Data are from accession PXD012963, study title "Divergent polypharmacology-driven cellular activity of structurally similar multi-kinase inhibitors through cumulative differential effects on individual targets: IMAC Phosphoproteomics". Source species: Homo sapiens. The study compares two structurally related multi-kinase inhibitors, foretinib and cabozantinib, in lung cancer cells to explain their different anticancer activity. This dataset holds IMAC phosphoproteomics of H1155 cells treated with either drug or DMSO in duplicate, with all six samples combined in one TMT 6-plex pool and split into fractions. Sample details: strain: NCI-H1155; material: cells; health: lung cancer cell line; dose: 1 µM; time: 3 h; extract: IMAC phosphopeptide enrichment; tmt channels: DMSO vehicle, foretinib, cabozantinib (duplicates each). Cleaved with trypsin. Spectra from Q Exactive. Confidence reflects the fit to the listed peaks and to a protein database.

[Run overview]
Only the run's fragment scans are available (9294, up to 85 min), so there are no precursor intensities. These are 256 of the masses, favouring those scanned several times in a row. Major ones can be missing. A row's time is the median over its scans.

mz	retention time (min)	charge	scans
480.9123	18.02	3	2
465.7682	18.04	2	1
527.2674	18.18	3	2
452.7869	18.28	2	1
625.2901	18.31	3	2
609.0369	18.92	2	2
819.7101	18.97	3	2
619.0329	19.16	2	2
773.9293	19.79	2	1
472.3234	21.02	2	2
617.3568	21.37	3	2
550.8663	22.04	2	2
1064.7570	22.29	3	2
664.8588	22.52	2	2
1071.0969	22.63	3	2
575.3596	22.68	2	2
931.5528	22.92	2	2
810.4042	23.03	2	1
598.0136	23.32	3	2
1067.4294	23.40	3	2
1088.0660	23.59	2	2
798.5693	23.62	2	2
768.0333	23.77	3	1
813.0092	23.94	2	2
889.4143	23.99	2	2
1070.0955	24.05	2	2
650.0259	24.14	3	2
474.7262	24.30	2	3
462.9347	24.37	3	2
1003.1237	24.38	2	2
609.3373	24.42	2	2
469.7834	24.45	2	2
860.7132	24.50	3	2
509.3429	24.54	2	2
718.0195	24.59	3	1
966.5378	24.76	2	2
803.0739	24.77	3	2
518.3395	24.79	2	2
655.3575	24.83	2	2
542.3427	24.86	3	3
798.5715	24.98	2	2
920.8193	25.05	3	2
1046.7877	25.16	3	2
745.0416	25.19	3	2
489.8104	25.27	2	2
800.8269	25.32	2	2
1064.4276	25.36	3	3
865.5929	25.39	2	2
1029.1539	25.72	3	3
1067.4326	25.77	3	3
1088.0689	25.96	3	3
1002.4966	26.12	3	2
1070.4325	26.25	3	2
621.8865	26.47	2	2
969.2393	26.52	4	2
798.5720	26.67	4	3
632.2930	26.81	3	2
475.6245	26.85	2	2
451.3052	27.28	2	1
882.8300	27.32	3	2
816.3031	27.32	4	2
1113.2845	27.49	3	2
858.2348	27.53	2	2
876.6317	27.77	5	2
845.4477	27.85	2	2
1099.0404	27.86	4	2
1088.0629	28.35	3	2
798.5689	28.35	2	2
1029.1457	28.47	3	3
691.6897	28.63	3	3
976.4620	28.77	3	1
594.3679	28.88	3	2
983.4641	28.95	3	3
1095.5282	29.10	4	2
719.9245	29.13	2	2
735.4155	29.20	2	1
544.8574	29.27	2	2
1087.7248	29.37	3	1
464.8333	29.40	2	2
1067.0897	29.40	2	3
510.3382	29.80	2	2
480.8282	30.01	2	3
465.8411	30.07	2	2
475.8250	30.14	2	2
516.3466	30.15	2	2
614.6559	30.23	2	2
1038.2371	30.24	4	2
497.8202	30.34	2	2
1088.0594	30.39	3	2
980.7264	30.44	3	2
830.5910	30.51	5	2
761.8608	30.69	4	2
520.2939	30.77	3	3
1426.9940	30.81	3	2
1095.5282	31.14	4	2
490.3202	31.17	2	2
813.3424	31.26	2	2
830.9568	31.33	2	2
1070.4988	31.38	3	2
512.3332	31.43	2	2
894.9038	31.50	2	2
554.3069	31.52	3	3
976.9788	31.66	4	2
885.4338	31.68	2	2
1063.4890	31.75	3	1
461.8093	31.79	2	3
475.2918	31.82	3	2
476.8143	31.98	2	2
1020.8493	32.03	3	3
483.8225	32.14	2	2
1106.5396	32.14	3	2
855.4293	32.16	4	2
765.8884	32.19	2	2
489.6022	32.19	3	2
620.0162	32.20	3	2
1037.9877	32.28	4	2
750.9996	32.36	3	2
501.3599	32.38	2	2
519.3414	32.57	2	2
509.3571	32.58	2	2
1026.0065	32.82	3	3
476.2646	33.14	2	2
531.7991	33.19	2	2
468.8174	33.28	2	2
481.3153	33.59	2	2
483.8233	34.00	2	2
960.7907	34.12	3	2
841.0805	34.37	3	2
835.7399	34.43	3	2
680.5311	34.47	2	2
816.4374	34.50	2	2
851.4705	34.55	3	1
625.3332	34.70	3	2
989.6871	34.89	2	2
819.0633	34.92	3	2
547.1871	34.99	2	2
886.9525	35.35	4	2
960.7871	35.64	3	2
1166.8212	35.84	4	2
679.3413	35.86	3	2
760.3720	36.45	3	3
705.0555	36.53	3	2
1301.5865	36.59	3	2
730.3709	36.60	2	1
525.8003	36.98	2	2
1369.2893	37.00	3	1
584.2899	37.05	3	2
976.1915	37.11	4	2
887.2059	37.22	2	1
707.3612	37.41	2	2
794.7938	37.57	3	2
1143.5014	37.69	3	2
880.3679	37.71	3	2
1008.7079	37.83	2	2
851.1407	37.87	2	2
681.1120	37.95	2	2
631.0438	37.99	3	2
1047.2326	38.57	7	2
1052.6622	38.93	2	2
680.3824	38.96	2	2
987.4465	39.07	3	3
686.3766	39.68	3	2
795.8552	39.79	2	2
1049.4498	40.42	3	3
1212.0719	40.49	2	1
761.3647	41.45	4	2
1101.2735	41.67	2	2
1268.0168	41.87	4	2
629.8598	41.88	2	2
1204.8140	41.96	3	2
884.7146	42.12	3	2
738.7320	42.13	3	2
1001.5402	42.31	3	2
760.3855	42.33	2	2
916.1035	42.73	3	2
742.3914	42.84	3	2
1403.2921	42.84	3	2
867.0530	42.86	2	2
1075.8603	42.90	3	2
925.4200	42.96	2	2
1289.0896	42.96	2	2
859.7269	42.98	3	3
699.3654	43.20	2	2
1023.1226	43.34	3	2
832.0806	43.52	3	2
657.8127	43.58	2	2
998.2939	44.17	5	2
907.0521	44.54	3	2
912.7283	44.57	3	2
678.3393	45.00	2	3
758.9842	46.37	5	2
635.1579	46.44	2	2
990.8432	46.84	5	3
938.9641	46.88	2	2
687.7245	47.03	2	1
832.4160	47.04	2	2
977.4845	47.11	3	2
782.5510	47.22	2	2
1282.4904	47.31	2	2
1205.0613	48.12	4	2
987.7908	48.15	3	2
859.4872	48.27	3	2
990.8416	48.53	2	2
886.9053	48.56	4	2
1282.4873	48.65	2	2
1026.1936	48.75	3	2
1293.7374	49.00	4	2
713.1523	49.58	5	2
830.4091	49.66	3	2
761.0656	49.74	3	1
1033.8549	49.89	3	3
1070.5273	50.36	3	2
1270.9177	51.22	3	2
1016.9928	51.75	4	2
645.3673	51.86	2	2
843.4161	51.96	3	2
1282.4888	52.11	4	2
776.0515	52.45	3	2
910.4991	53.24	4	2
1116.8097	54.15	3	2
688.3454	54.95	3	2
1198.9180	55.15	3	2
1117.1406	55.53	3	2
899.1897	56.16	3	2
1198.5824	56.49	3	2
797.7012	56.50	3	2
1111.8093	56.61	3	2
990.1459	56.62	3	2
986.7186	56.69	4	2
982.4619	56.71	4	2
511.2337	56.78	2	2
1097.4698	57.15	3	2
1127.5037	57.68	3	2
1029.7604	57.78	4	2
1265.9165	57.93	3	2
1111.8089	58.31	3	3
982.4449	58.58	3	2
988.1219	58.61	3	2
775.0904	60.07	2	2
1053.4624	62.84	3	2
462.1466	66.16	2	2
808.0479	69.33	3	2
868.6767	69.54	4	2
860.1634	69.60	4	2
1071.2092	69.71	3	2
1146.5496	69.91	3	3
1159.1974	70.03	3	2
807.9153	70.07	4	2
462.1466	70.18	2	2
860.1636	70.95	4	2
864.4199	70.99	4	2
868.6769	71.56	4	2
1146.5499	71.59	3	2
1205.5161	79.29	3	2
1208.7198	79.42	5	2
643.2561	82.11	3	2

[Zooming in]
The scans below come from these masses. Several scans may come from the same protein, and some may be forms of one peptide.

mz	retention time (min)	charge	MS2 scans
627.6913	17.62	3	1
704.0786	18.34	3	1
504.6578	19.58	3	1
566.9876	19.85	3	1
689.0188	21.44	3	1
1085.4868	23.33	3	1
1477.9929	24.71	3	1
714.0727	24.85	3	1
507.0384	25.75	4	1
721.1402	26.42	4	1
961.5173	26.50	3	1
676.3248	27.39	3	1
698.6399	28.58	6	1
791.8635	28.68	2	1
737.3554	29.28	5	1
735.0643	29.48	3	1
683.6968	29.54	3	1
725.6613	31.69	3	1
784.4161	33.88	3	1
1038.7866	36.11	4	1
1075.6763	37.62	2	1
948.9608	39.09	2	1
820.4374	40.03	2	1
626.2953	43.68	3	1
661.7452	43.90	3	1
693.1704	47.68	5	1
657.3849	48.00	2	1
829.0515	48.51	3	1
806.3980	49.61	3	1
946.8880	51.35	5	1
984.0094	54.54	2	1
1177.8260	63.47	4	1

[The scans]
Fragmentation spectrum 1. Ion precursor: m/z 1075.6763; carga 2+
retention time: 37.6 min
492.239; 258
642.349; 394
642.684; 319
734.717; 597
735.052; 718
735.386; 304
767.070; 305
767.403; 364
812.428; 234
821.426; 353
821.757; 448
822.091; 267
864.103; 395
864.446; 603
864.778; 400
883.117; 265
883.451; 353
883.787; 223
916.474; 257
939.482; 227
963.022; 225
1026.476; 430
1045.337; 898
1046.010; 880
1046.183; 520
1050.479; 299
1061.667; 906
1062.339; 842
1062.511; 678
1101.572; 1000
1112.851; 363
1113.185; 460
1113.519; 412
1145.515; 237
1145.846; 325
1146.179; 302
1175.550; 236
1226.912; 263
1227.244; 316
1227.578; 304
Candidates: unidentified

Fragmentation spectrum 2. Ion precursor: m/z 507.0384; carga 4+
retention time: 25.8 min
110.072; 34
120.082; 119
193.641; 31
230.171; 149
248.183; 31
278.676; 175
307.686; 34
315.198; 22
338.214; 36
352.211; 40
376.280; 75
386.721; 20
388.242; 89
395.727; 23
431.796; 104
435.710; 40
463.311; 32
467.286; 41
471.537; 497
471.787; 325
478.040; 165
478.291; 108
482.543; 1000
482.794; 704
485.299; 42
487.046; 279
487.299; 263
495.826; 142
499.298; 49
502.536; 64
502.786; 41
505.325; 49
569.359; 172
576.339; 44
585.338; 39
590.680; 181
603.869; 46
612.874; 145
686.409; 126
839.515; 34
Candidates:
1. (tmt)-RTS(ph)FSFQK(tmt)EK(tmt) (0.75)
2. (tmt)-RT(ph)SFSFQK(tmt)EK(tmt) (0.20)
Positional isomers that this scan does not fully resolve.
Source protein: Target of rapamycin complex 2 subunit MAPKAP1 (MAPKAP1, Q9BPZ7)
Annotated peaks for the leading candidate: 376.280 y1; 505.325 y2; 431.796 y3²⁺; 495.826 y4²⁺; 569.359 y5²⁺; 612.874 y6²⁺; 686.409 y7²⁺; 193.641 b1²⁺; 603.869 y6-H2O²⁺; 278.676 b3-H3PO4²⁺; 352.211 b4-H3PO4²⁺; 395.727 b5-H3PO4²⁺; 435.710 b5-H2O²⁺; 482.543 precursor-H3PO4⁴⁺; 502.536 precursor-H2O⁴⁺; 502.786 precursor-NH3⁴⁺; 120.082 immonium F; 230.171 tag ion; 482.794 precursor-H3PO4⁴⁺ isotope

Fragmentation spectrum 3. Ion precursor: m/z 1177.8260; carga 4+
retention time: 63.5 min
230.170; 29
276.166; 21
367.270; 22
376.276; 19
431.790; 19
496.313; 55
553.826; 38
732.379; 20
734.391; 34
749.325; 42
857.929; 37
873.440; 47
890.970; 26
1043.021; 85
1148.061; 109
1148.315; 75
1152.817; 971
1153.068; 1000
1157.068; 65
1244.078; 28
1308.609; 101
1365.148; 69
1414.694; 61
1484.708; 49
Candidates:
1. (tmt)-EMLETGPEAERLEQLESGEEELVLAEYES(ph)DEEK(tmt)K(tmt) via the M+2 peak (0.85)
2. (tmt)-EMLETGPEAERLEQLESGEEELVLAEY(ph)ESDEEK(tmt)K(tmt) via the M+2 peak (0.05)
Positional isomers that this scan does not fully resolve.
Source protein: ATP-dependent DNA helicase DDX11 (DDX11, Q96FC9) (or a close relative)
Annotated peaks for the leading candidate: 376.276 y1; 367.270 y2²⁺; 431.790 y3²⁺; 496.313 y4²⁺; 553.826 y5²⁺; 732.379 b4; 857.929 b13²⁺; 1043.021 b16²⁺; 1308.609 b21²⁺; 1365.148 b22²⁺; 1414.694 b23²⁺; 734.391 y8-H3PO4²⁺; 890.970 y11-H3PO4²⁺; 230.170 tag ion

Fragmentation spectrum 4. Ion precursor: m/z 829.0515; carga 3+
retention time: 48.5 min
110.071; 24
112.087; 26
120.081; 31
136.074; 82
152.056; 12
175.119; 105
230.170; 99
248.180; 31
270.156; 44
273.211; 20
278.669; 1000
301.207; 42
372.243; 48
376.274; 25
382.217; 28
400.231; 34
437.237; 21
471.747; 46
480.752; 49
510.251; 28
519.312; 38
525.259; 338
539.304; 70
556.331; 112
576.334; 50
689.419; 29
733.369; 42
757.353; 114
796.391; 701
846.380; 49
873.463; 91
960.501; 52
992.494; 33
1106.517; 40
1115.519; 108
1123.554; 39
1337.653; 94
Candidates:
1. (tmt)-AAFGIS(ph)DSYVDGSSFDPQRR via the M+1 peak (0.98)
Source protein: Serine/arginine repetitive matrix protein 2 (SRRM2, Q9UQ35)
Annotated peaks: 175.119 y1; 556.331 y4; 278.669 y4²⁺; 992.494 y8; 525.259 y9²⁺; 757.353 y13²⁺; 301.207 b1; 372.243 b2; 519.312 b3; 576.334 b4; 689.419 b5; 539.304 y4-NH3; 270.156 y4-NH3²⁺; 873.463 b7-H3PO4; 960.501 b8-H3PO4; 1123.554 b9-H3PO4; 1337.653 b11-H3PO4; 273.211 a1; 382.217 int PQR; 112.087 immonium R-NH3; 120.081 immonium F; 136.074 immonium Y; 230.170 tag ion

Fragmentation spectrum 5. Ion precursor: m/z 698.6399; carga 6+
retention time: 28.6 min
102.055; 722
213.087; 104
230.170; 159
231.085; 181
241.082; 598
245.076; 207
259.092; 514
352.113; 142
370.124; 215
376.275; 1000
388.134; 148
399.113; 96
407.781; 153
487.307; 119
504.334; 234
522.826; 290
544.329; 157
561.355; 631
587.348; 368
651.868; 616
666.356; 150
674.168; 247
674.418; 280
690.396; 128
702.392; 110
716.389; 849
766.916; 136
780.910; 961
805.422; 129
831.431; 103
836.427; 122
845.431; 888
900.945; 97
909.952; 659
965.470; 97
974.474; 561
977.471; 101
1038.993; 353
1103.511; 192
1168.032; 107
Candidates:
1. (tmt)-NLK(tmt)TEEEEEEEEEEEEDDEEEEGDDEGQK(tmt) (0.99)
Source protein: Apoptotic chromatin condensation inducer in the nucleus (ACIN1, Q9UKV3)
Annotated peaks: 376.275 y1; 504.334 y2; 561.355 y3; 690.396 y4; 805.422 y5; 977.471 y7; 407.781 b3²⁺; 522.826 b5²⁺; 587.348 b6²⁺; 651.868 b7²⁺; 716.389 b8²⁺; 780.910 b9²⁺; 845.431 b10²⁺; 909.952 b11²⁺; 974.474 b12²⁺; 1038.993 b13²⁺; 1103.511 b14²⁺; 1168.032 b15²⁺; 487.307 y2-NH3; 544.329 y3-NH3; 836.427 b10-H2O²⁺; 900.945 b11-H2O²⁺; 965.470 b12-H2O²⁺; 241.082 int EE-H2O; 245.076 int ED; 259.092 int EE; 370.124 int EEE-H2O; 388.134 int EEE; 102.055 immonium E; 230.170 tag ion

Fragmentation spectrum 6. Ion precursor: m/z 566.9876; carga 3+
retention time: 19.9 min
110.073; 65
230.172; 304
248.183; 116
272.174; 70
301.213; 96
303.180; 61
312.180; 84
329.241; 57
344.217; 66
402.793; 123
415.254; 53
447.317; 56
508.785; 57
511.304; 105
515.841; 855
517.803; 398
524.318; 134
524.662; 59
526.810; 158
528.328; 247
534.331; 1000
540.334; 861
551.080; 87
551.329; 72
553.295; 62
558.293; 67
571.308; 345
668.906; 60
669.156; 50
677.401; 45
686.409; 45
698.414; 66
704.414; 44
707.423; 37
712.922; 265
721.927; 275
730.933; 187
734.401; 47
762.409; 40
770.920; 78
Candidates:
1. (tmt)-NASS(ph)PEK(tmt)AK(tmt) (0.80)
2. (tmt)-NAS(ph)SPEK(tmt)AK(tmt) (0.15)
Positional isomers that this scan does not fully resolve.
Source protein: Targeting protein for Xklp2 (TPX2, Q9ULW0)
Annotated peaks for the leading candidate: 447.317 y2; 402.793 y3²⁺; 515.841 y5²⁺; 344.217 b1; 415.254 b2; 571.308 b4-H3PO4; 534.331 precursor-H3PO4³⁺; 230.172 tag ion

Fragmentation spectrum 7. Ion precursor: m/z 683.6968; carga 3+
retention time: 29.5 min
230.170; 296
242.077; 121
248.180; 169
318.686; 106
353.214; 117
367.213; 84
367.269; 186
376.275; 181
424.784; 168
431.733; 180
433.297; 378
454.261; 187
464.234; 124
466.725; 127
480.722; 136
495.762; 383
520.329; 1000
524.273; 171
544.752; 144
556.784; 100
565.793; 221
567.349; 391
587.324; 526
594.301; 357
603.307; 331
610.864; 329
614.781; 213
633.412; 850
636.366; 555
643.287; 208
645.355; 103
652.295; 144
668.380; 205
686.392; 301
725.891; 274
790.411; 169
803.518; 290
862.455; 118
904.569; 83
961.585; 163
Candidates:
1. (tmt)-SHLS(ph)PEQGTGIISGK(tmt) (0.99)
Source protein: Zinc finger and BTB domain-containing protein 8A (ZBTB8A, Q96BR9)
Annotated peaks: 376.275 y1; 433.297 y2; 520.329 y3; 633.412 y4; 803.518 y6; 904.569 y7; 961.585 y8; 454.261 b2; 567.349 b3; 480.722 b6²⁺; 544.752 b7²⁺; 652.295 b10²⁺; 636.366 b4-H3PO4; 318.686 b4-H3PO4²⁺; 367.213 b5-H3PO4²⁺; 862.455 b6-H3PO4; 431.733 b6-H3PO4²⁺; 495.762 b7-H3PO4²⁺; 524.273 b8-H3PO4²⁺; 614.781 b9-H2O²⁺; 603.307 b10-H3PO4²⁺; 643.287 b10-H2O²⁺; 230.170 tag ion

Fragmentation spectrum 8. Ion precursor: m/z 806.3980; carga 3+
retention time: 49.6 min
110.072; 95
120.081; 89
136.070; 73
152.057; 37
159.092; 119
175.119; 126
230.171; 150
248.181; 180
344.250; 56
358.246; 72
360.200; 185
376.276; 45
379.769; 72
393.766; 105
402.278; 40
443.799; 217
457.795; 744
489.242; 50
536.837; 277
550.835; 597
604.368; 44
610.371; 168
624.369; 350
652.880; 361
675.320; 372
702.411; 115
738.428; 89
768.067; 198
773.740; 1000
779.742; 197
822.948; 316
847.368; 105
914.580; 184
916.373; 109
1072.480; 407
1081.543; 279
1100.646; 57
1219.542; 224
Candidates:
1. (tmt)-K(tmt)GAAQWFGVS(ph)GDWEGQR (0.99)
Source protein: Inactive rhomboid protein 2 (RHBDF2, Q6PJF5)
Annotated peaks: 175.119 y1; 360.200 y3; 489.242 y4; 675.320 y5; 847.368 y7; 358.246 b3²⁺; 393.766 b4²⁺; 914.580 b5; 457.795 b5²⁺; 550.835 b6²⁺; 624.369 b7²⁺; 652.880 b8²⁺; 702.411 b9²⁺; 1072.480 y10-H3PO4; 1219.542 y11-H3PO4; 822.948 b12-H3PO4²⁺; 773.740 precursor-H3PO4³⁺; 120.081 immonium F; 159.092 immonium W; 230.171 tag ion

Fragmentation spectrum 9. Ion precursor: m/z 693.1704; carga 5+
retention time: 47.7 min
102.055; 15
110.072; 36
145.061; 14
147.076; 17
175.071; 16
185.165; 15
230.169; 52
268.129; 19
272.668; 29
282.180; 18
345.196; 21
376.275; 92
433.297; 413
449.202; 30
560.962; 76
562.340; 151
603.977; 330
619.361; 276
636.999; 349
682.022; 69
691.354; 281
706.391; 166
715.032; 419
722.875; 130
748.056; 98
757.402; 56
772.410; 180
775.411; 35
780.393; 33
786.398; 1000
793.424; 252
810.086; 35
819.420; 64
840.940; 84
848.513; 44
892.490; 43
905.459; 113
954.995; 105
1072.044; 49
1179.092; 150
Candidates:
1. (tmt)-DHEK(tmt)AEFEVHEVYAVDVLVSSGEGK(tmt) via the M+1 peak (0.99)
Source protein: Proliferation-associated protein 2G4 (PA2G4, Q9UQ80)
Annotated peaks: 376.275 y1; 433.297 y2; 562.340 y3; 619.361 y4; 706.391 y5; 793.424 y6; 892.490 y7; 345.196 b1; 722.875 b8²⁺; 772.410 b9²⁺; 840.940 b10²⁺; 560.962 b10³⁺; 905.459 b11²⁺; 603.977 b11³⁺; 954.995 b12²⁺; 636.999 b12³⁺; 691.354 b13³⁺; 1072.044 b14²⁺; 715.032 b14³⁺; 748.056 b15³⁺; 1179.092 b16²⁺; 786.398 b16³⁺; 819.420 b17³⁺; 272.668 y3-H2O²⁺; 775.411 y6-H2O; 145.061 int SG; 147.076 int SS-CO; 175.071 int SS; 449.202 int YAVD; 102.055 immonium E; 110.072 immonium H; 230.169 tag ion

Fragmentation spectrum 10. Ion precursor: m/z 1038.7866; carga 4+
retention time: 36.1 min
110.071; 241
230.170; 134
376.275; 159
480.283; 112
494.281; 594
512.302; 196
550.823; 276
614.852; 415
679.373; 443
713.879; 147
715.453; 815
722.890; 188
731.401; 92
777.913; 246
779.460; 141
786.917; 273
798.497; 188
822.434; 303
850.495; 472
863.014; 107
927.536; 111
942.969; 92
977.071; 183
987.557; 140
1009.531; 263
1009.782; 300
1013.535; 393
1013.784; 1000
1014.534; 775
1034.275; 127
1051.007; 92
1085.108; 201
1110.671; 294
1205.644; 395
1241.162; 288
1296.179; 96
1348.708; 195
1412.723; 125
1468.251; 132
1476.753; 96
Candidates:
1. (tmt)-GPGAPGLAHLQESQAGS(ph)DTDVEEGK(tmt)APQAVPLEK(tmt) via the M+1 peak (0.95)
Source protein: Mediator of DNA damage checkpoint protein 1 (MDC1, Q14676)
Annotated peaks: 376.275 y1; 715.453 y4; 1110.671 y8; 798.497 y11²⁺; 863.014 y12²⁺; 927.536 y13²⁺; 977.071 y14²⁺; 1085.108 y16²⁺; 512.302 b4; 779.460 b7; 850.495 b8; 987.557 b9; 494.281 b9²⁺; 550.823 b10²⁺; 614.852 b11²⁺; 679.373 b12²⁺; 722.890 b13²⁺; 786.917 b14²⁺; 822.434 b15²⁺; 1205.644 y19-H3PO4²⁺; 1241.162 y20-H3PO4²⁺; 1348.708 y22-H3PO4²⁺; 713.879 b13-H2O²⁺; 777.913 b14-H2O²⁺; 942.969 b18-H3PO4²⁺; 1051.007 b20-H3PO4²⁺; 1034.275 precursor-NH3⁴⁺; 110.071 immonium H; 230.170 tag ion

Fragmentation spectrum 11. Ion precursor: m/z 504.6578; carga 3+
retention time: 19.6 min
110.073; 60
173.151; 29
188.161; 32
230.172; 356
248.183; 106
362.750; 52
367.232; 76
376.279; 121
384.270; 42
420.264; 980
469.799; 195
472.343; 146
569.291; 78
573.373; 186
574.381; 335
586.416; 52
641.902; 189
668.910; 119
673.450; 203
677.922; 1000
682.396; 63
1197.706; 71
Candidates:
1. (tmt)-HK(tmt)DVPTK(tmt) (0.99)
Source protein: Phytanoyl-CoA hydroxylase-interacting protein-like (PHYHIPL, Q96FC7)
Annotated peaks: 376.279 y1; 574.381 y3; 673.450 y4; 573.373 y6²⁺; 367.232 b1; 362.750 b2²⁺; 420.264 b3²⁺; 469.799 b4²⁺; 110.073 immonium H; 230.172 tag ion

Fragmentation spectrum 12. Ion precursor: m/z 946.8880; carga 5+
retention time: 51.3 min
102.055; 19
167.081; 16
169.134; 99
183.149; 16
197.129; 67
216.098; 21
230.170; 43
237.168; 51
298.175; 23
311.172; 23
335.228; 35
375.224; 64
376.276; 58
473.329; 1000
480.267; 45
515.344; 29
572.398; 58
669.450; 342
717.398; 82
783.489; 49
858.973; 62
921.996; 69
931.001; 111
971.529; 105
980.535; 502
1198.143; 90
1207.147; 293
Candidates:
1. (tmt)-SVVSDLEADDVK(tmt)GSVPLSSS(ph)PPATHFPDETEITNPVPK(tmt) via the M+1 peak (0.55)
2. (tmt)-SVVSDLEADDVK(tmt)GSVPLS(ph)SSPPATHFPDETEITNPVPK(tmt) via the M+1 peak (0.10)
3. (tmt)-SVVSDLEADDVK(tmt)GSVPLSS(ph)SPPATHFPDETEITNPVPK(tmt) via the M+1 peak (0.10)
4. (tmt)-SVVSDLEADDVK(tmt)GS(ph)VPLSSSPPATHFPDETEITNPVPK(tmt) via the M+1 peak (0.10)
5. other (0.15)
Positional isomers that this scan does not fully resolve.
Source protein: DNA topoisomerase 2-alpha (TOP2A, P11388)
Annotated peaks for the leading candidate: 376.276 y1; 473.329 y2; 237.168 y2²⁺; 572.398 y3; 669.450 y4; 335.228 y4²⁺; 783.489 y5; 515.344 b3; 717.398 b5; 858.973 b12²⁺; 931.001 b14²⁺; 980.535 b15²⁺; 921.996 b14-H2O²⁺; 971.529 b15-H2O²⁺; 1207.147 b20-H3PO4²⁺; 169.134 int VP-CO; 197.129 int VP; 216.098 int TN; 298.175 int PLS; 311.172 int NPV; 102.055 immonium E; 230.170 tag ion

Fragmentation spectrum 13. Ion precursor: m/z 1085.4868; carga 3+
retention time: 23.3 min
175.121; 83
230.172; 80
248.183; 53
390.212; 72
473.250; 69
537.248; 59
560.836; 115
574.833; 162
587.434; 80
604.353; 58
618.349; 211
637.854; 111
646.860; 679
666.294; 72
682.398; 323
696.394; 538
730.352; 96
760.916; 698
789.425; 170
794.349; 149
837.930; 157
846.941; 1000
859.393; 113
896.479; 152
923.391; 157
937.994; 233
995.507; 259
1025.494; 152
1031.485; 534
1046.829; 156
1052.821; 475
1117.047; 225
Candidates:
1. (tmt)-K(tmt)LSSNC(cam)SGVEGDVT(ph)DEDEGAEM(ox)SQR (0.99)
Source protein: Inactive phospholipase C-like protein 2 (PLCL2, Q9UPR0)
Annotated peaks: 175.121 y1; 390.212 y3; 537.248 y4; 666.294 y5; 794.349 y7; 923.391 y8; 587.434 b1; 574.833 b6²⁺; 618.349 b7²⁺; 646.860 b8²⁺; 696.394 b9²⁺; 760.916 b10²⁺; 789.425 b11²⁺; 846.941 b12²⁺; 896.479 b13²⁺; 473.250 y4-CH4SO; 730.352 y7-CH4SO; 859.393 y8-CH4SO; 637.854 b8-H2O²⁺; 837.930 b12-H2O²⁺; 937.994 b14-H3PO4²⁺; 995.507 b15-H3PO4²⁺; 1052.821 precursor-H3PO4³⁺; 230.172 tag ion

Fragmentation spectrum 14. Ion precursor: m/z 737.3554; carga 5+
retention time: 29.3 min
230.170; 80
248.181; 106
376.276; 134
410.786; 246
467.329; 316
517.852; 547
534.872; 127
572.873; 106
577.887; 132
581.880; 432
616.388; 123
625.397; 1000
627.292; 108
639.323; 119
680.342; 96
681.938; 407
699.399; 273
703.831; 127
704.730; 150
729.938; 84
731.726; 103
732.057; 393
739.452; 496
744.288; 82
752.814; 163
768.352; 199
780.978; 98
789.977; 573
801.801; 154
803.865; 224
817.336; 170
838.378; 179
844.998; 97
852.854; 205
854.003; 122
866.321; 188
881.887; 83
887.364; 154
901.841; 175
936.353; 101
Candidates:
1. (tmt)-GLRDS(ph)HSS(ph)EEDEASSQTDLSQTISK(tmt)K(tmt) (0.35)
2. (tmt)-GLRDS(ph)HS(ph)SEEDEASSQTDLSQTISK(tmt)K(tmt) (0.35)
3. (tmt)-GLRDSHS(ph)S(ph)EEDEASSQTDLSQTISK(tmt)K(tmt) (0.30)
Positional isomers that this scan does not fully resolve.
Source protein: Torsin-1A-interacting protein 1 (TOR1AIP1, Q5JTV8)
Annotated peaks for the leading candidate: 376.276 y1; 410.786 y3²⁺; 467.329 y4²⁺; 517.852 y5²⁺; 581.880 y6²⁺; 625.397 y7²⁺; 681.938 y8²⁺; 739.452 y9²⁺; 789.977 y10²⁺; 854.003 y11²⁺; 744.288 b10²⁺; 801.801 b11²⁺; 534.872 b11³⁺; 866.321 b12²⁺; 577.887 b12³⁺; 901.841 b13²⁺; 572.873 y6-H2O²⁺; 616.388 y7-H2O²⁺; 780.978 y10-H2O²⁺; 844.998 y11-H2O²⁺; 752.814 b11-H3PO4²⁺; 817.336 b12-H3PO4²⁺; 852.854 b13-H3PO4²⁺; 936.353 b14-H2O²⁺; 230.170 tag ion

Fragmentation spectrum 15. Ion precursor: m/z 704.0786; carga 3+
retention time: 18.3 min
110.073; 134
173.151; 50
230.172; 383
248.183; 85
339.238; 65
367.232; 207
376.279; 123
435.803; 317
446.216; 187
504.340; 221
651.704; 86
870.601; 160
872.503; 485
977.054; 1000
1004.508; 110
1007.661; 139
Candidates:
1. (tmt)-HHEEEIVHHK(tmt)K(tmt) (0.99)
Source protein: ATPase inhibitor, mitochondrial (ATP5IF1, Q9UII2)
Annotated peaks: 376.279 y1; 870.601 y3; 435.803 y3²⁺; 1007.661 y4; 872.503 y10²⁺; 367.232 b1; 446.216 b5²⁺; 1004.508 b6; 339.238 a1; 110.073 immonium H; 230.172 tag ion

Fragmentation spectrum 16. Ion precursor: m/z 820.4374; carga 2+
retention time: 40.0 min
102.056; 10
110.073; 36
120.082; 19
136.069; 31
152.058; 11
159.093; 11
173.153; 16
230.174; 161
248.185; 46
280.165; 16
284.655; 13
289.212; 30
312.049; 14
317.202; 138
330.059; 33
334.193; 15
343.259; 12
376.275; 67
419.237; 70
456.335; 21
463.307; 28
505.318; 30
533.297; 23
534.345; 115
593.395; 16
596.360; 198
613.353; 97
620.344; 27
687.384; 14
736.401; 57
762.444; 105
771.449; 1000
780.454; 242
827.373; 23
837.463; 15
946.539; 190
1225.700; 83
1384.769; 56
Candidates:
1. (tmt)-SPIS(ph)PLSDASK(tmt) (0.99)
Source protein: AF4/FMR2 family member 3 (AFF3, P51826)
Annotated peaks: 376.275 y1; 463.307 y2; 534.345 y3; 736.401 y5; 946.539 y7; 317.202 b1; 1225.700 y10-H3PO4; 613.353 y10-H3PO4²⁺; 596.360 b4-H3PO4; 771.449 precursor-H3PO4²⁺

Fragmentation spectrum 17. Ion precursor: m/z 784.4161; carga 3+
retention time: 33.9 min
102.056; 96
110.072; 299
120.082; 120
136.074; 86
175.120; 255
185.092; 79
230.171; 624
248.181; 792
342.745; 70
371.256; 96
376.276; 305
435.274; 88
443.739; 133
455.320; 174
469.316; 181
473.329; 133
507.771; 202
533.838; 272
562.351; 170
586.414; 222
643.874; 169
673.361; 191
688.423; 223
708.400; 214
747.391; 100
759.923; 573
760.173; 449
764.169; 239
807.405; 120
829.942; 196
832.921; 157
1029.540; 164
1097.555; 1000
Candidates:
1. (tmt)-PK(tmt)GPVEGYEENEEFLR (0.99)
Source protein: Multifunctional methyltransferase subunit TRM112-like protein (TRMT112, Q9UI30)
Annotated peaks: 175.120 y1; 435.274 y3; 807.405 y6; 342.745 b2²⁺; 371.256 b3²⁺; 469.316 b5²⁺; 533.838 b6²⁺; 562.351 b7²⁺; 643.874 b8²⁺; 708.400 b9²⁺; 829.942 b11²⁺; 102.056 immonium E; 120.082 immonium F; 136.074 immonium Y; 230.171 tag ion

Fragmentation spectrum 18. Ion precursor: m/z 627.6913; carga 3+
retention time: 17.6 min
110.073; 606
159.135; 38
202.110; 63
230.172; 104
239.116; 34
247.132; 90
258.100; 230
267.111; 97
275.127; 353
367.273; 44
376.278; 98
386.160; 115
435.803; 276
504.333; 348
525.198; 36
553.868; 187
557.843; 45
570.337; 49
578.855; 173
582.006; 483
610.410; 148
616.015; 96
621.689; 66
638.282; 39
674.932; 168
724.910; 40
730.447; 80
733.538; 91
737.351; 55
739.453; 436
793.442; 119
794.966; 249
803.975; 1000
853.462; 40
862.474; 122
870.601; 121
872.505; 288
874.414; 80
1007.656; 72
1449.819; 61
Compared with scan 15, this peptide measures about 229.16 Da lighter. Recurring here: that scan's y1, y3, y3²⁺, y4 and y10²⁺.
Candidates:
1. HHEEEIVHHK(tmt)K(tmt) (0.99)
Source protein: ATPase inhibitor, mitochondrial (ATP5IF1, Q9UII2)
Annotated peaks: 376.278 y1; 733.538 y2; 367.273 y2²⁺; 870.601 y3; 435.803 y3²⁺; 1007.656 y4; 504.333 y4²⁺; 553.868 y5²⁺; 610.410 y6²⁺; 674.932 y7²⁺; 739.453 y8²⁺; 803.975 y9²⁺; 872.505 y10²⁺; 582.006 y10³⁺; 275.127 b2; 267.111 b4²⁺; 874.414 b7; 730.447 y8-H2O²⁺; 794.966 y9-H2O²⁺; 386.160 b3-H2O; 247.132 a2; 621.689 precursor-H2O³⁺; 525.198 int HEEE; 110.073 immonium H; 230.172 tag ion

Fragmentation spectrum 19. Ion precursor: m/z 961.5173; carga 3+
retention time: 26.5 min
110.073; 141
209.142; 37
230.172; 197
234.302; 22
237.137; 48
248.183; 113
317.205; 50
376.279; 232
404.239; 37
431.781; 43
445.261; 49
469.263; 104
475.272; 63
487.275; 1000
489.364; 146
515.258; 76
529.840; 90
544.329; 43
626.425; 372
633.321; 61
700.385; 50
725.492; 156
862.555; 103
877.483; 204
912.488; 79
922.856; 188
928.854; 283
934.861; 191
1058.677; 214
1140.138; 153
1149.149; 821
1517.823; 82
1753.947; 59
Candidates:
1. (tmt)-SST(ph)PPLHVHVDENTPVHVHIK(tmt) via the M+1 peak (0.85)
2. other (0.15)
Source protein: Isoform 3 of Outer dense fiber protein 2 (ODF2, Q5BJF6-3)
Annotated peaks: 376.279 y1; 489.364 y2; 626.425 y3; 725.492 y4; 862.555 y5; 431.781 y5²⁺; 1058.677 y7; 529.840 y7²⁺; 877.483 y13²⁺; 1149.149 y18²⁺; 317.205 b1; 404.239 b2; 515.258 b7²⁺; 633.321 b9²⁺; 1140.138 y18-H2O²⁺; 487.275 b3-H3PO4; 209.142 int HV-CO; 237.137 int HV; 445.261 int PPLH; 544.329 int PPLHV; 110.073 immonium H; 230.172 tag ion

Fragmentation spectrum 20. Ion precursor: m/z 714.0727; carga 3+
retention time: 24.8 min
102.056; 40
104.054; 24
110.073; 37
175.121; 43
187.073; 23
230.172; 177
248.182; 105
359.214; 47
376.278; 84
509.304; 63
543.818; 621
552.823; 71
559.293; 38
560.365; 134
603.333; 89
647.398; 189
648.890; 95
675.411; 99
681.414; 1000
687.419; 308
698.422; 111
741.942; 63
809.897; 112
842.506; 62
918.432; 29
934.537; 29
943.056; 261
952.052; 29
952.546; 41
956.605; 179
Candidates:
1. (tmt)-EAETK(tmt)S(ph)PLVSPSK(tmt) (0.99)
Source protein: Beta-adducin (ADD2, P35612)
Annotated peaks: 376.278 y1; 560.365 y3; 647.398 y4; 956.605 y7; 359.214 b1; 559.293 b3; 509.304 b5²⁺; 842.506 y12-H3PO4²⁺; 543.818 b6-H3PO4²⁺; 648.890 b8-H3PO4²⁺; 698.422 b9-H3PO4²⁺; 741.942 b10-H3PO4²⁺; 681.414 precursor-H3PO4³⁺; 102.056 immonium E; 230.172 tag ion

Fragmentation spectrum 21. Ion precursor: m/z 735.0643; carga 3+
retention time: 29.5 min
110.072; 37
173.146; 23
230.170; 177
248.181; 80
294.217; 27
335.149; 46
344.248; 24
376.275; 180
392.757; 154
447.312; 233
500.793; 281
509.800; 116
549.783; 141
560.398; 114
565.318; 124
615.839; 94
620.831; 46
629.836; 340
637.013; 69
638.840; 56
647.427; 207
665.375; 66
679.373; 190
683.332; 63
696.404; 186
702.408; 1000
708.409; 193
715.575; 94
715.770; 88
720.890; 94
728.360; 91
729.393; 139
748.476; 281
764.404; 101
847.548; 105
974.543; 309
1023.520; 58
Candidates:
1. (tmt)-K(tmt)QS(ph)TDEEVTSLAK(tmt) (0.95)
Source protein: Transcription elongation factor A protein 1 (TCEA1, P23193)
Annotated peaks: 376.275 y1; 447.312 y2; 560.398 y3; 647.427 y4; 748.476 y5; 847.548 y6; 294.217 b1²⁺; 549.783 b5²⁺; 728.360 b8²⁺; 392.757 b3-H3PO4²⁺; 500.793 b5-H3PO4²⁺; 565.318 b6-H3PO4²⁺; 629.836 b7-H3PO4²⁺; 679.373 b8-H3PO4²⁺; 702.408 precursor-H3PO4³⁺; 729.393 precursor-NH3³⁺; 230.170 tag ion

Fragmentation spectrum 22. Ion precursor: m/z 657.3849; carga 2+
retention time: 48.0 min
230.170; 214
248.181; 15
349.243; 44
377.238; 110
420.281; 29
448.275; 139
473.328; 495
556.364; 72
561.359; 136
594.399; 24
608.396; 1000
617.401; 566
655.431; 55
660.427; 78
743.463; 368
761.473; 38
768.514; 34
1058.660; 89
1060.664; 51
Candidates:
1. (tmt)-FALVT(ph)PK(tmt) (0.99)
Source protein: E3 SUMO-protein ligase RanBP2 (RANBP2, P49792)
Annotated peaks: 473.328 y2; 377.238 b1; 448.275 b2; 561.359 b3; 660.427 b4; 556.364 y3-H3PO4; 655.431 y4-H3PO4; 768.514 y5-H3PO4; 743.463 b5-H3PO4; 349.243 a1; 420.281 a2; 608.396 precursor-H3PO4²⁺; 230.170 tag ion

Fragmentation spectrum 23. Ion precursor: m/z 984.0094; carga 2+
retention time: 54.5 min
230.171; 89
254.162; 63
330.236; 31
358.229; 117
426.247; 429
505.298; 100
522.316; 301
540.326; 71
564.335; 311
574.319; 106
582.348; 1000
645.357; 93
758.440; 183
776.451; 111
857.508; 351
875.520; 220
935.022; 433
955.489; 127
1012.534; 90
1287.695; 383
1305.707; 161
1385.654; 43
Candidates:
1. (tmt)-QFS(ph)ALVPAFDPRPGR (0.99)
Source protein: E3 ubiquitin-protein ligase HECTD1 (HECTD1, Q9ULT8)
Annotated peaks: 582.348 y5; 1012.534 y9; 358.229 b1; 505.298 b2; 955.489 b6; 574.319 b3-H3PO4; 645.357 b4-H3PO4; 758.440 b5-H3PO4; 857.508 b6-H3PO4; 1287.695 b10-H3PO4; 330.236 a1; 935.022 precursor-H3PO4²⁺; 254.162 int PR; 230.171 tag ion

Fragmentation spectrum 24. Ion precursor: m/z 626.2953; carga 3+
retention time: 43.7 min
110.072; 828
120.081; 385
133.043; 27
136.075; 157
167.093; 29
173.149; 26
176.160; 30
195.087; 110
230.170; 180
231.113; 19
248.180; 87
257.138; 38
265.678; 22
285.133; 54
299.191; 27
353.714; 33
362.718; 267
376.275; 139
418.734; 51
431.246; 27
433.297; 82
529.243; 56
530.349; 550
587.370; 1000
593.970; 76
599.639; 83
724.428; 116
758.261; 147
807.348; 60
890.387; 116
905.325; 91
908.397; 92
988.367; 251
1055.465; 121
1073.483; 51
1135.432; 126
Candidates:
1. (tmt)-S(ph)DDMFTFHGPGK(tmt) (0.99)
Source protein: E3 SUMO-protein ligase RanBP2 (RANBP2, P49792)
Annotated peaks: 376.275 y1; 433.297 y2; 530.349 y3; 265.678 y3²⁺; 587.370 y4; 724.428 y5; 362.718 y5²⁺; 758.261 b4; 905.325 b5; 529.243 b3-H3PO4; 807.348 b5-H3PO4; 908.397 b6-H3PO4; 988.367 b6-H2O; 1055.465 b7-H3PO4; 1135.432 b7-H2O; 167.093 int HG-CO; 195.087 int HG; 257.138 int FH-CO; 285.133 int FH; 110.072 immonium H; 120.081 immonium F; 230.170 tag ion

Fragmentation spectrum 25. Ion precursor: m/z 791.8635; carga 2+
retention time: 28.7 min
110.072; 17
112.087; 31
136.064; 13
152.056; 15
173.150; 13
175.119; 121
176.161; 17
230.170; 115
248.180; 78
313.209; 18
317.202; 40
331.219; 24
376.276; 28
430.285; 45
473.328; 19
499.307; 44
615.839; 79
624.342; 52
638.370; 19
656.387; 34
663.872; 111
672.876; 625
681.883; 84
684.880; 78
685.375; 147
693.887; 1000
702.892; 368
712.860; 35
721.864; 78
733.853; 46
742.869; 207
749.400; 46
Candidates:
1. (tmt)-SLS(ph)YS(ph)PVERR (0.75)
2. (tmt)-SLSY(ph)S(ph)PVERR (0.10)
3. (tmt)-SLS(ph)Y(ph)SPVERR (0.05)
Positional isomers that this scan does not fully resolve.
Source protein: Serine/arginine repetitive matrix protein 2 (SRRM2, Q9UQ35)
Annotated peaks for the leading candidate: 175.119 y1; 331.219 y2; 656.387 y5; 317.202 b1; 430.285 b2; 313.209 y2-H2O; 638.370 y5-H2O; 499.307 b3-H3PO4; 742.869 precursor-H3PO4²⁺; 112.087 immonium R-NH3; 230.170 tag ion

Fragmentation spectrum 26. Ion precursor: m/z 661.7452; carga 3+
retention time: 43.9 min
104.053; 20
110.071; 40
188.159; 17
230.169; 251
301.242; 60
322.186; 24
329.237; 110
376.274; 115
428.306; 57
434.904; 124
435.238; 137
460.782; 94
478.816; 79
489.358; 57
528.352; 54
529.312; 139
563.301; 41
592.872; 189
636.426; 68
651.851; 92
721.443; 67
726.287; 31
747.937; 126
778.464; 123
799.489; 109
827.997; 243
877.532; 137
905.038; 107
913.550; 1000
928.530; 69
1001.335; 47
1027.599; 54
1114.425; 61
Candidates:
1. (tmt)-VVNGK(tmt)VEYFLK(tmt) (0.99)
Source protein: Chromobox protein homolog 3 (CBX3, Q13185)
Annotated peaks: 376.274 y1; 489.358 y2; 636.426 y3; 799.489 y4; 928.530 y5; 1027.599 y6; 721.443 y8²⁺; 778.464 y9²⁺; 827.997 y10²⁺; 329.237 b1; 428.306 b2; 478.816 b5²⁺; 528.352 b6²⁺; 592.872 b7²⁺; 747.937 b9²⁺; 301.242 a1; 230.169 tag ion

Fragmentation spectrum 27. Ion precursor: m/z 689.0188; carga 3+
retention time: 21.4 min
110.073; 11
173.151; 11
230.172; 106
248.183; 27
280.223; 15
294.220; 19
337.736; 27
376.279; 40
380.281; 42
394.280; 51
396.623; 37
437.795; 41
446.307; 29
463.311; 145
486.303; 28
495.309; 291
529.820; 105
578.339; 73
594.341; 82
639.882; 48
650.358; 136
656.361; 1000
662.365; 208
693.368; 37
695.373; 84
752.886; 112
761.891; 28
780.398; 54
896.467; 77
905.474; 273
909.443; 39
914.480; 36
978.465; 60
Candidates:
1. (tmt)-K(tmt)SLSDS(ph)ESDDSK(tmt) (0.98)
Source protein: Chromobox protein homolog 3 (CBX3, Q13185)
Annotated peaks: 376.279 y1; 463.311 y2; 578.339 y3; 693.368 y4; 780.398 y5; 909.443 y6; 294.220 b1²⁺; 337.736 b2²⁺; 394.280 b3²⁺; 437.795 b4²⁺; 495.309 b5²⁺; 978.465 y7-H3PO4; 486.303 b5-H2O²⁺; 529.820 b6-H3PO4²⁺; 594.341 b7-H3PO4²⁺; 695.373 b9-H3PO4²⁺; 752.886 b10-H3PO4²⁺; 656.361 precursor-H3PO4³⁺; 230.172 tag ion

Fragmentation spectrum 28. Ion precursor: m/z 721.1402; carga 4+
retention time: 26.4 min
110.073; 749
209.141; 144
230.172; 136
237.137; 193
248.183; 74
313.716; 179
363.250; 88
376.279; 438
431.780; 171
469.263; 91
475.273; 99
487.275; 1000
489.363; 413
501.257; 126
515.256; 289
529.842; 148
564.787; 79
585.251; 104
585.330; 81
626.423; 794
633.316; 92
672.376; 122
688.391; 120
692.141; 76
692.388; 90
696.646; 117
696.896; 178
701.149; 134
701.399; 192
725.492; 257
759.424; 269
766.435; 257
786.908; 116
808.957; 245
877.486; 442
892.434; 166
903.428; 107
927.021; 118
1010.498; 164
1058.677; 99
Candidates:
1. (tmt)-SST(ph)PPLHVHVDENTPVHVHIK(tmt) (0.50)
2. (tmt)-SS(ph)TPPLHVHVDENTPVHVHIK(tmt) (0.40)
3. (tmt)-S(ph)STPPLHVHVDENTPVHVHIK(tmt) (0.10)
Positional isomers that this scan does not fully resolve.
Source protein: Isoform 3 of Outer dense fiber protein 2 (ODF2, Q5BJF6-3)
Annotated peaks for the leading candidate: 376.279 y1; 489.363 y2; 626.423 y3; 313.716 y3²⁺; 725.492 y4; 363.250 y4²⁺; 431.780 y5²⁺; 1058.677 y7; 529.842 y7²⁺; 759.424 y11²⁺; 808.957 y12²⁺; 877.486 y13²⁺; 585.330 y13³⁺; 927.021 y14²⁺; 766.435 y18³⁺; 585.251 b3; 515.256 b7²⁺; 564.787 b8²⁺; 633.316 b9²⁺; 1010.498 b16²⁺; 487.275 b3-H3PO4; 903.428 b14-H2O²⁺; 696.646 precursor-H3PO4⁴⁺; 209.141 int HV-CO; 237.137 int HV; 110.073 immonium H; 230.172 tag ion; 696.896 precursor-H3PO4⁴⁺ isotope

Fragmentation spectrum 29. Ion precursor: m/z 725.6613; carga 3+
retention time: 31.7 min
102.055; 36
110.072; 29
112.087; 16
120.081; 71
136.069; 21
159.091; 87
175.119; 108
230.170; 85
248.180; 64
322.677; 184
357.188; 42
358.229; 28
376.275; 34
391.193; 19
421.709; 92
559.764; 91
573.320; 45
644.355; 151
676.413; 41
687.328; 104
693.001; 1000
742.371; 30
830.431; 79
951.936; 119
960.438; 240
Candidates:
1. (tmt)-QNTAWEFEES(ph)PRSER (0.98)
Source protein: Trinucleotide repeat-containing gene 6C protein (TNRC6C, Q9HCJ0)
Annotated peaks: 175.119 y1; 391.193 y3; 322.677 y5²⁺; 358.229 b1; 573.320 b3; 644.355 b4; 830.431 b5; 357.188 y6-H3PO4²⁺; 421.709 y7-H3PO4²⁺; 559.764 y9-H3PO4²⁺; 951.936 b14-H3PO4²⁺; 693.001 precursor-H3PO4³⁺; 102.055 immonium E; 112.087 immonium R-NH3; 120.081 immonium F; 159.091 immonium W; 230.170 tag ion

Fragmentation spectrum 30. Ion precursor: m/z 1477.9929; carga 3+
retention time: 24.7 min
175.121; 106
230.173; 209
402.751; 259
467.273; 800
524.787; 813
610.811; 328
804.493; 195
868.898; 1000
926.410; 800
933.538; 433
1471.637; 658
Candidates:
1. (tmt)-NLK(tmt)TEEEEEEEEEEEEDDEEEEGDDEGQK(tmt)SR via the M+2 peak (0.55)
2. other (0.45)
Source protein: Apoptotic chromatin condensation inducer in the nucleus (ACIN1, Q9UKV3), if the peptide is right
Annotated peaks: 175.121 y1; 804.493 y5; 402.751 y5²⁺; 933.538 y6; 467.273 y6²⁺; 524.787 y7²⁺; 610.811 y9²⁺; 868.898 y13²⁺; 926.410 y14²⁺; 230.173 tag ion

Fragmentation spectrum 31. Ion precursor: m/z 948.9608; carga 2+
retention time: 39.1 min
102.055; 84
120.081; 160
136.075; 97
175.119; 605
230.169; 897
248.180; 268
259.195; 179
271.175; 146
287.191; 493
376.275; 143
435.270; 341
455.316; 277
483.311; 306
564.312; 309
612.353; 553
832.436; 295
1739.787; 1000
Candidates:
1. (tmt)-GPVEGYEENEEFLR (0.99)
Source protein: Multifunctional methyltransferase subunit TRM112-like protein (TRMT112, Q9UI30)
Annotated peaks: 175.119 y1; 435.270 y3; 564.312 y4; 287.191 b1; 483.311 b3; 612.353 b4; 832.436 b6; 271.175 y2-NH3; 259.195 a1; 455.316 a3; 102.055 immonium E; 120.081 immonium F; 136.075 immonium Y; 230.169 tag ion

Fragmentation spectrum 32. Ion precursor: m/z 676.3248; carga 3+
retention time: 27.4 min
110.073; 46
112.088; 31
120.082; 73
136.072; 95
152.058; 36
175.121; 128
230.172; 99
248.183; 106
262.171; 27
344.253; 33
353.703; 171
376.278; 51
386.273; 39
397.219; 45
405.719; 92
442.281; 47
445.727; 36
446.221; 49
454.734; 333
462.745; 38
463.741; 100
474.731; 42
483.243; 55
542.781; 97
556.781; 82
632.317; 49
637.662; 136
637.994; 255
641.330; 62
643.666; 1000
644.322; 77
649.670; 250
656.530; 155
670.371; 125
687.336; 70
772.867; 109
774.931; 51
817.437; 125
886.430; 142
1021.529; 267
Candidates:
1. (tmt)-RHNS(ph)SDGFFNNGPLR (0.90)
2. (tmt)-RHNSS(ph)DGFFNNGPLR (0.10)
Positional isomers that this scan does not fully resolve.
Source protein: Vasculin-like protein 1 (GPBP1L1, Q9HC44)
Annotated peaks for the leading candidate: 175.121 y1; 442.281 y4; 670.371 y6; 817.437 y7; 1021.529 y9; 386.273 b1; 262.171 b2²⁺; 353.703 b4-H3PO4²⁺; 397.219 b5-H3PO4²⁺; 454.734 b6-H3PO4²⁺; 483.243 b7-H3PO4²⁺; 556.781 b8-H3PO4²⁺; 687.336 b10-H3PO4²⁺; 772.867 b12-H3PO4²⁺; 643.666 precursor-H3PO4³⁺; 110.073 immonium H; 112.088 immonium R-NH3; 120.082 immonium F; 230.172 tag ion

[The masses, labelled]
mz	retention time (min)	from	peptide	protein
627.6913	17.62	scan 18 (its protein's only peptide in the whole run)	HHEEEIVHHK(tmt)K(tmt)	ATP5IF1 (rests on one peptide)
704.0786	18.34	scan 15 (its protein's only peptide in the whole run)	(tmt)-HHEEEIVHHK(tmt)K(tmt)	ATP5IF1 (rests on one peptide)
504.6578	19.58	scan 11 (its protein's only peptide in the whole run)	(tmt)-HK(tmt)DVPTK(tmt)	PHYHIPL (rests on one peptide)
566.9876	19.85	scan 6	(tmt)-NASS(ph)PEK(tmt)AK(tmt) (site uncertain)	TPX2
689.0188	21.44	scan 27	(tmt)-K(tmt)SLSDS(ph)ESDDSK(tmt)	CBX3
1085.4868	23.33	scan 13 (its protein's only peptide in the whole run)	(tmt)-K(tmt)LSSNC(cam)SGVEGDVT(ph)DEDEGAEM(ox)SQR	PLCL2 (rests on one peptide)
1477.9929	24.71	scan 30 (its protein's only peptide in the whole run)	(tmt)-NLK(tmt)TEEEEEEEEEEEEDDEEEEGDDEGQK(tmt)SR via the M+2 peak (uncertain)	ACIN1, if the peptide is right (rests on one peptide)
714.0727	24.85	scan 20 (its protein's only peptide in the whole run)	(tmt)-EAETK(tmt)S(ph)PLVSPSK(tmt)	ADD2 (rests on one peptide)
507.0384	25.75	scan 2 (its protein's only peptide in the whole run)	(tmt)-RTS(ph)FSFQK(tmt)EK(tmt) (site uncertain)	MAPKAP1 (rests on one peptide)
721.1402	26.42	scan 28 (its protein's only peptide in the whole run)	(tmt)-SST(ph)PPLHVHVDENTPVHVHIK(tmt) (site uncertain)	ODF2 (rests on one peptide)
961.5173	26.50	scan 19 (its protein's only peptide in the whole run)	(tmt)-SST(ph)PPLHVHVDENTPVHVHIK(tmt) via the M+1 peak	ODF2 (rests on one peptide)
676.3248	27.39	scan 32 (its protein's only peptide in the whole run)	(tmt)-RHNS(ph)SDGFFNNGPLR (site uncertain)	GPBP1L1 (rests on one peptide)
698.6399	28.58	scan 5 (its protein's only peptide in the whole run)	(tmt)-NLK(tmt)TEEEEEEEEEEEEDDEEEEGDDEGQK(tmt)	ACIN1 (rests on one peptide)
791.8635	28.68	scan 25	(tmt)-SLS(ph)YS(ph)PVERR (site uncertain)	SRRM2
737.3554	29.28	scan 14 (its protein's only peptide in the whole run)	(tmt)-GLRDS(ph)HSS(ph)EEDEASSQTDLSQTISK(tmt)K(tmt) (site uncertain)	TOR1AIP1 (rests on one peptide)
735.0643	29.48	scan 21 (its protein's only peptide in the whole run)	(tmt)-K(tmt)QS(ph)TDEEVTSLAK(tmt)	TCEA1 (rests on one peptide)
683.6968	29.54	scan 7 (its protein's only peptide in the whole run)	(tmt)-SHLS(ph)PEQGTGIISGK(tmt)	ZBTB8A (rests on one peptide)
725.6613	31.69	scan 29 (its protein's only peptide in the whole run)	(tmt)-QNTAWEFEES(ph)PRSER	TNRC6C (rests on one peptide)
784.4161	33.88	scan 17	(tmt)-PK(tmt)GPVEGYEENEEFLR	TRMT112
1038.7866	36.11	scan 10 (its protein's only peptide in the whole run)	(tmt)-GPGAPGLAHLQESQAGS(ph)DTDVEEGK(tmt)APQAVPLEK(tmt) via the M+1 peak	MDC1 (rests on one peptide)
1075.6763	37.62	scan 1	unknown	-
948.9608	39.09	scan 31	(tmt)-GPVEGYEENEEFLR	TRMT112
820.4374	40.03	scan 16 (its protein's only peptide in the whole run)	(tmt)-SPIS(ph)PLSDASK(tmt)	AFF3 (rests on one peptide)
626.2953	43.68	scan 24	(tmt)-S(ph)DDMFTFHGPGK(tmt)	RANBP2
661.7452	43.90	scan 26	(tmt)-VVNGK(tmt)VEYFLK(tmt)	CBX3
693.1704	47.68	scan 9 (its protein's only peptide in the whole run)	(tmt)-DHEK(tmt)AEFEVHEVYAVDVLVSSGEGK(tmt) via the M+1 peak	PA2G4 (rests on one peptide)
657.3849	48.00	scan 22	(tmt)-FALVT(ph)PK(tmt)	RANBP2
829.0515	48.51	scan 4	(tmt)-AAFGIS(ph)DSYVDGSSFDPQRR via the M+1 peak	SRRM2
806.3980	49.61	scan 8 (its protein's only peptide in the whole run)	(tmt)-K(tmt)GAAQWFGVS(ph)GDWEGQR	RHBDF2 (rests on one peptide)
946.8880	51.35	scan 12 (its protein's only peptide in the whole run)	(tmt)-SVVSDLEADDVK(tmt)GSVPLSSS(ph)PPATHFPDETEITNPVPK(tmt) via the M+1 peak (site uncertain)	TOP2A (rests on one peptide)
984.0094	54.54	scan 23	(tmt)-QFS(ph)ALVPAFDPRPGR	HECTD1
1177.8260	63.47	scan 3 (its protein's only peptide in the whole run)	(tmt)-EMLETGPEAERLEQLESGEEELVLAEYES(ph)DEEK(tmt)K(tmt) via the M+2 peak (site uncertain)	DDX11 (or a close relative) (rests on one peptide)

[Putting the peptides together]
- Scans 4 and 25: 2 peptides of Serine/arginine repetitive matrix protein 2 (SRRM2, Q9UQ35). These scans cover residues 137-156 and 2690-2699 of its 2752 residues.
- Scans 17 and 31: 2 peptides of Multifunctional methyltransferase subunit TRM112-like protein (TRMT112, Q9UI30). These scans cover residues 67-82 of its 125 residues.
- Scans 22 and 24: 2 peptides of E3 SUMO-protein ligase RanBP2 (RANBP2, P49792). These scans cover residues 1128-1139 and 1408-1414 of its 3224 residues.
- Scans 26 and 27: 2 peptides of Chromobox protein homolog 3 (CBX3, Q13185). These scans cover residues 40-50 and 92-103 of its 183 residues.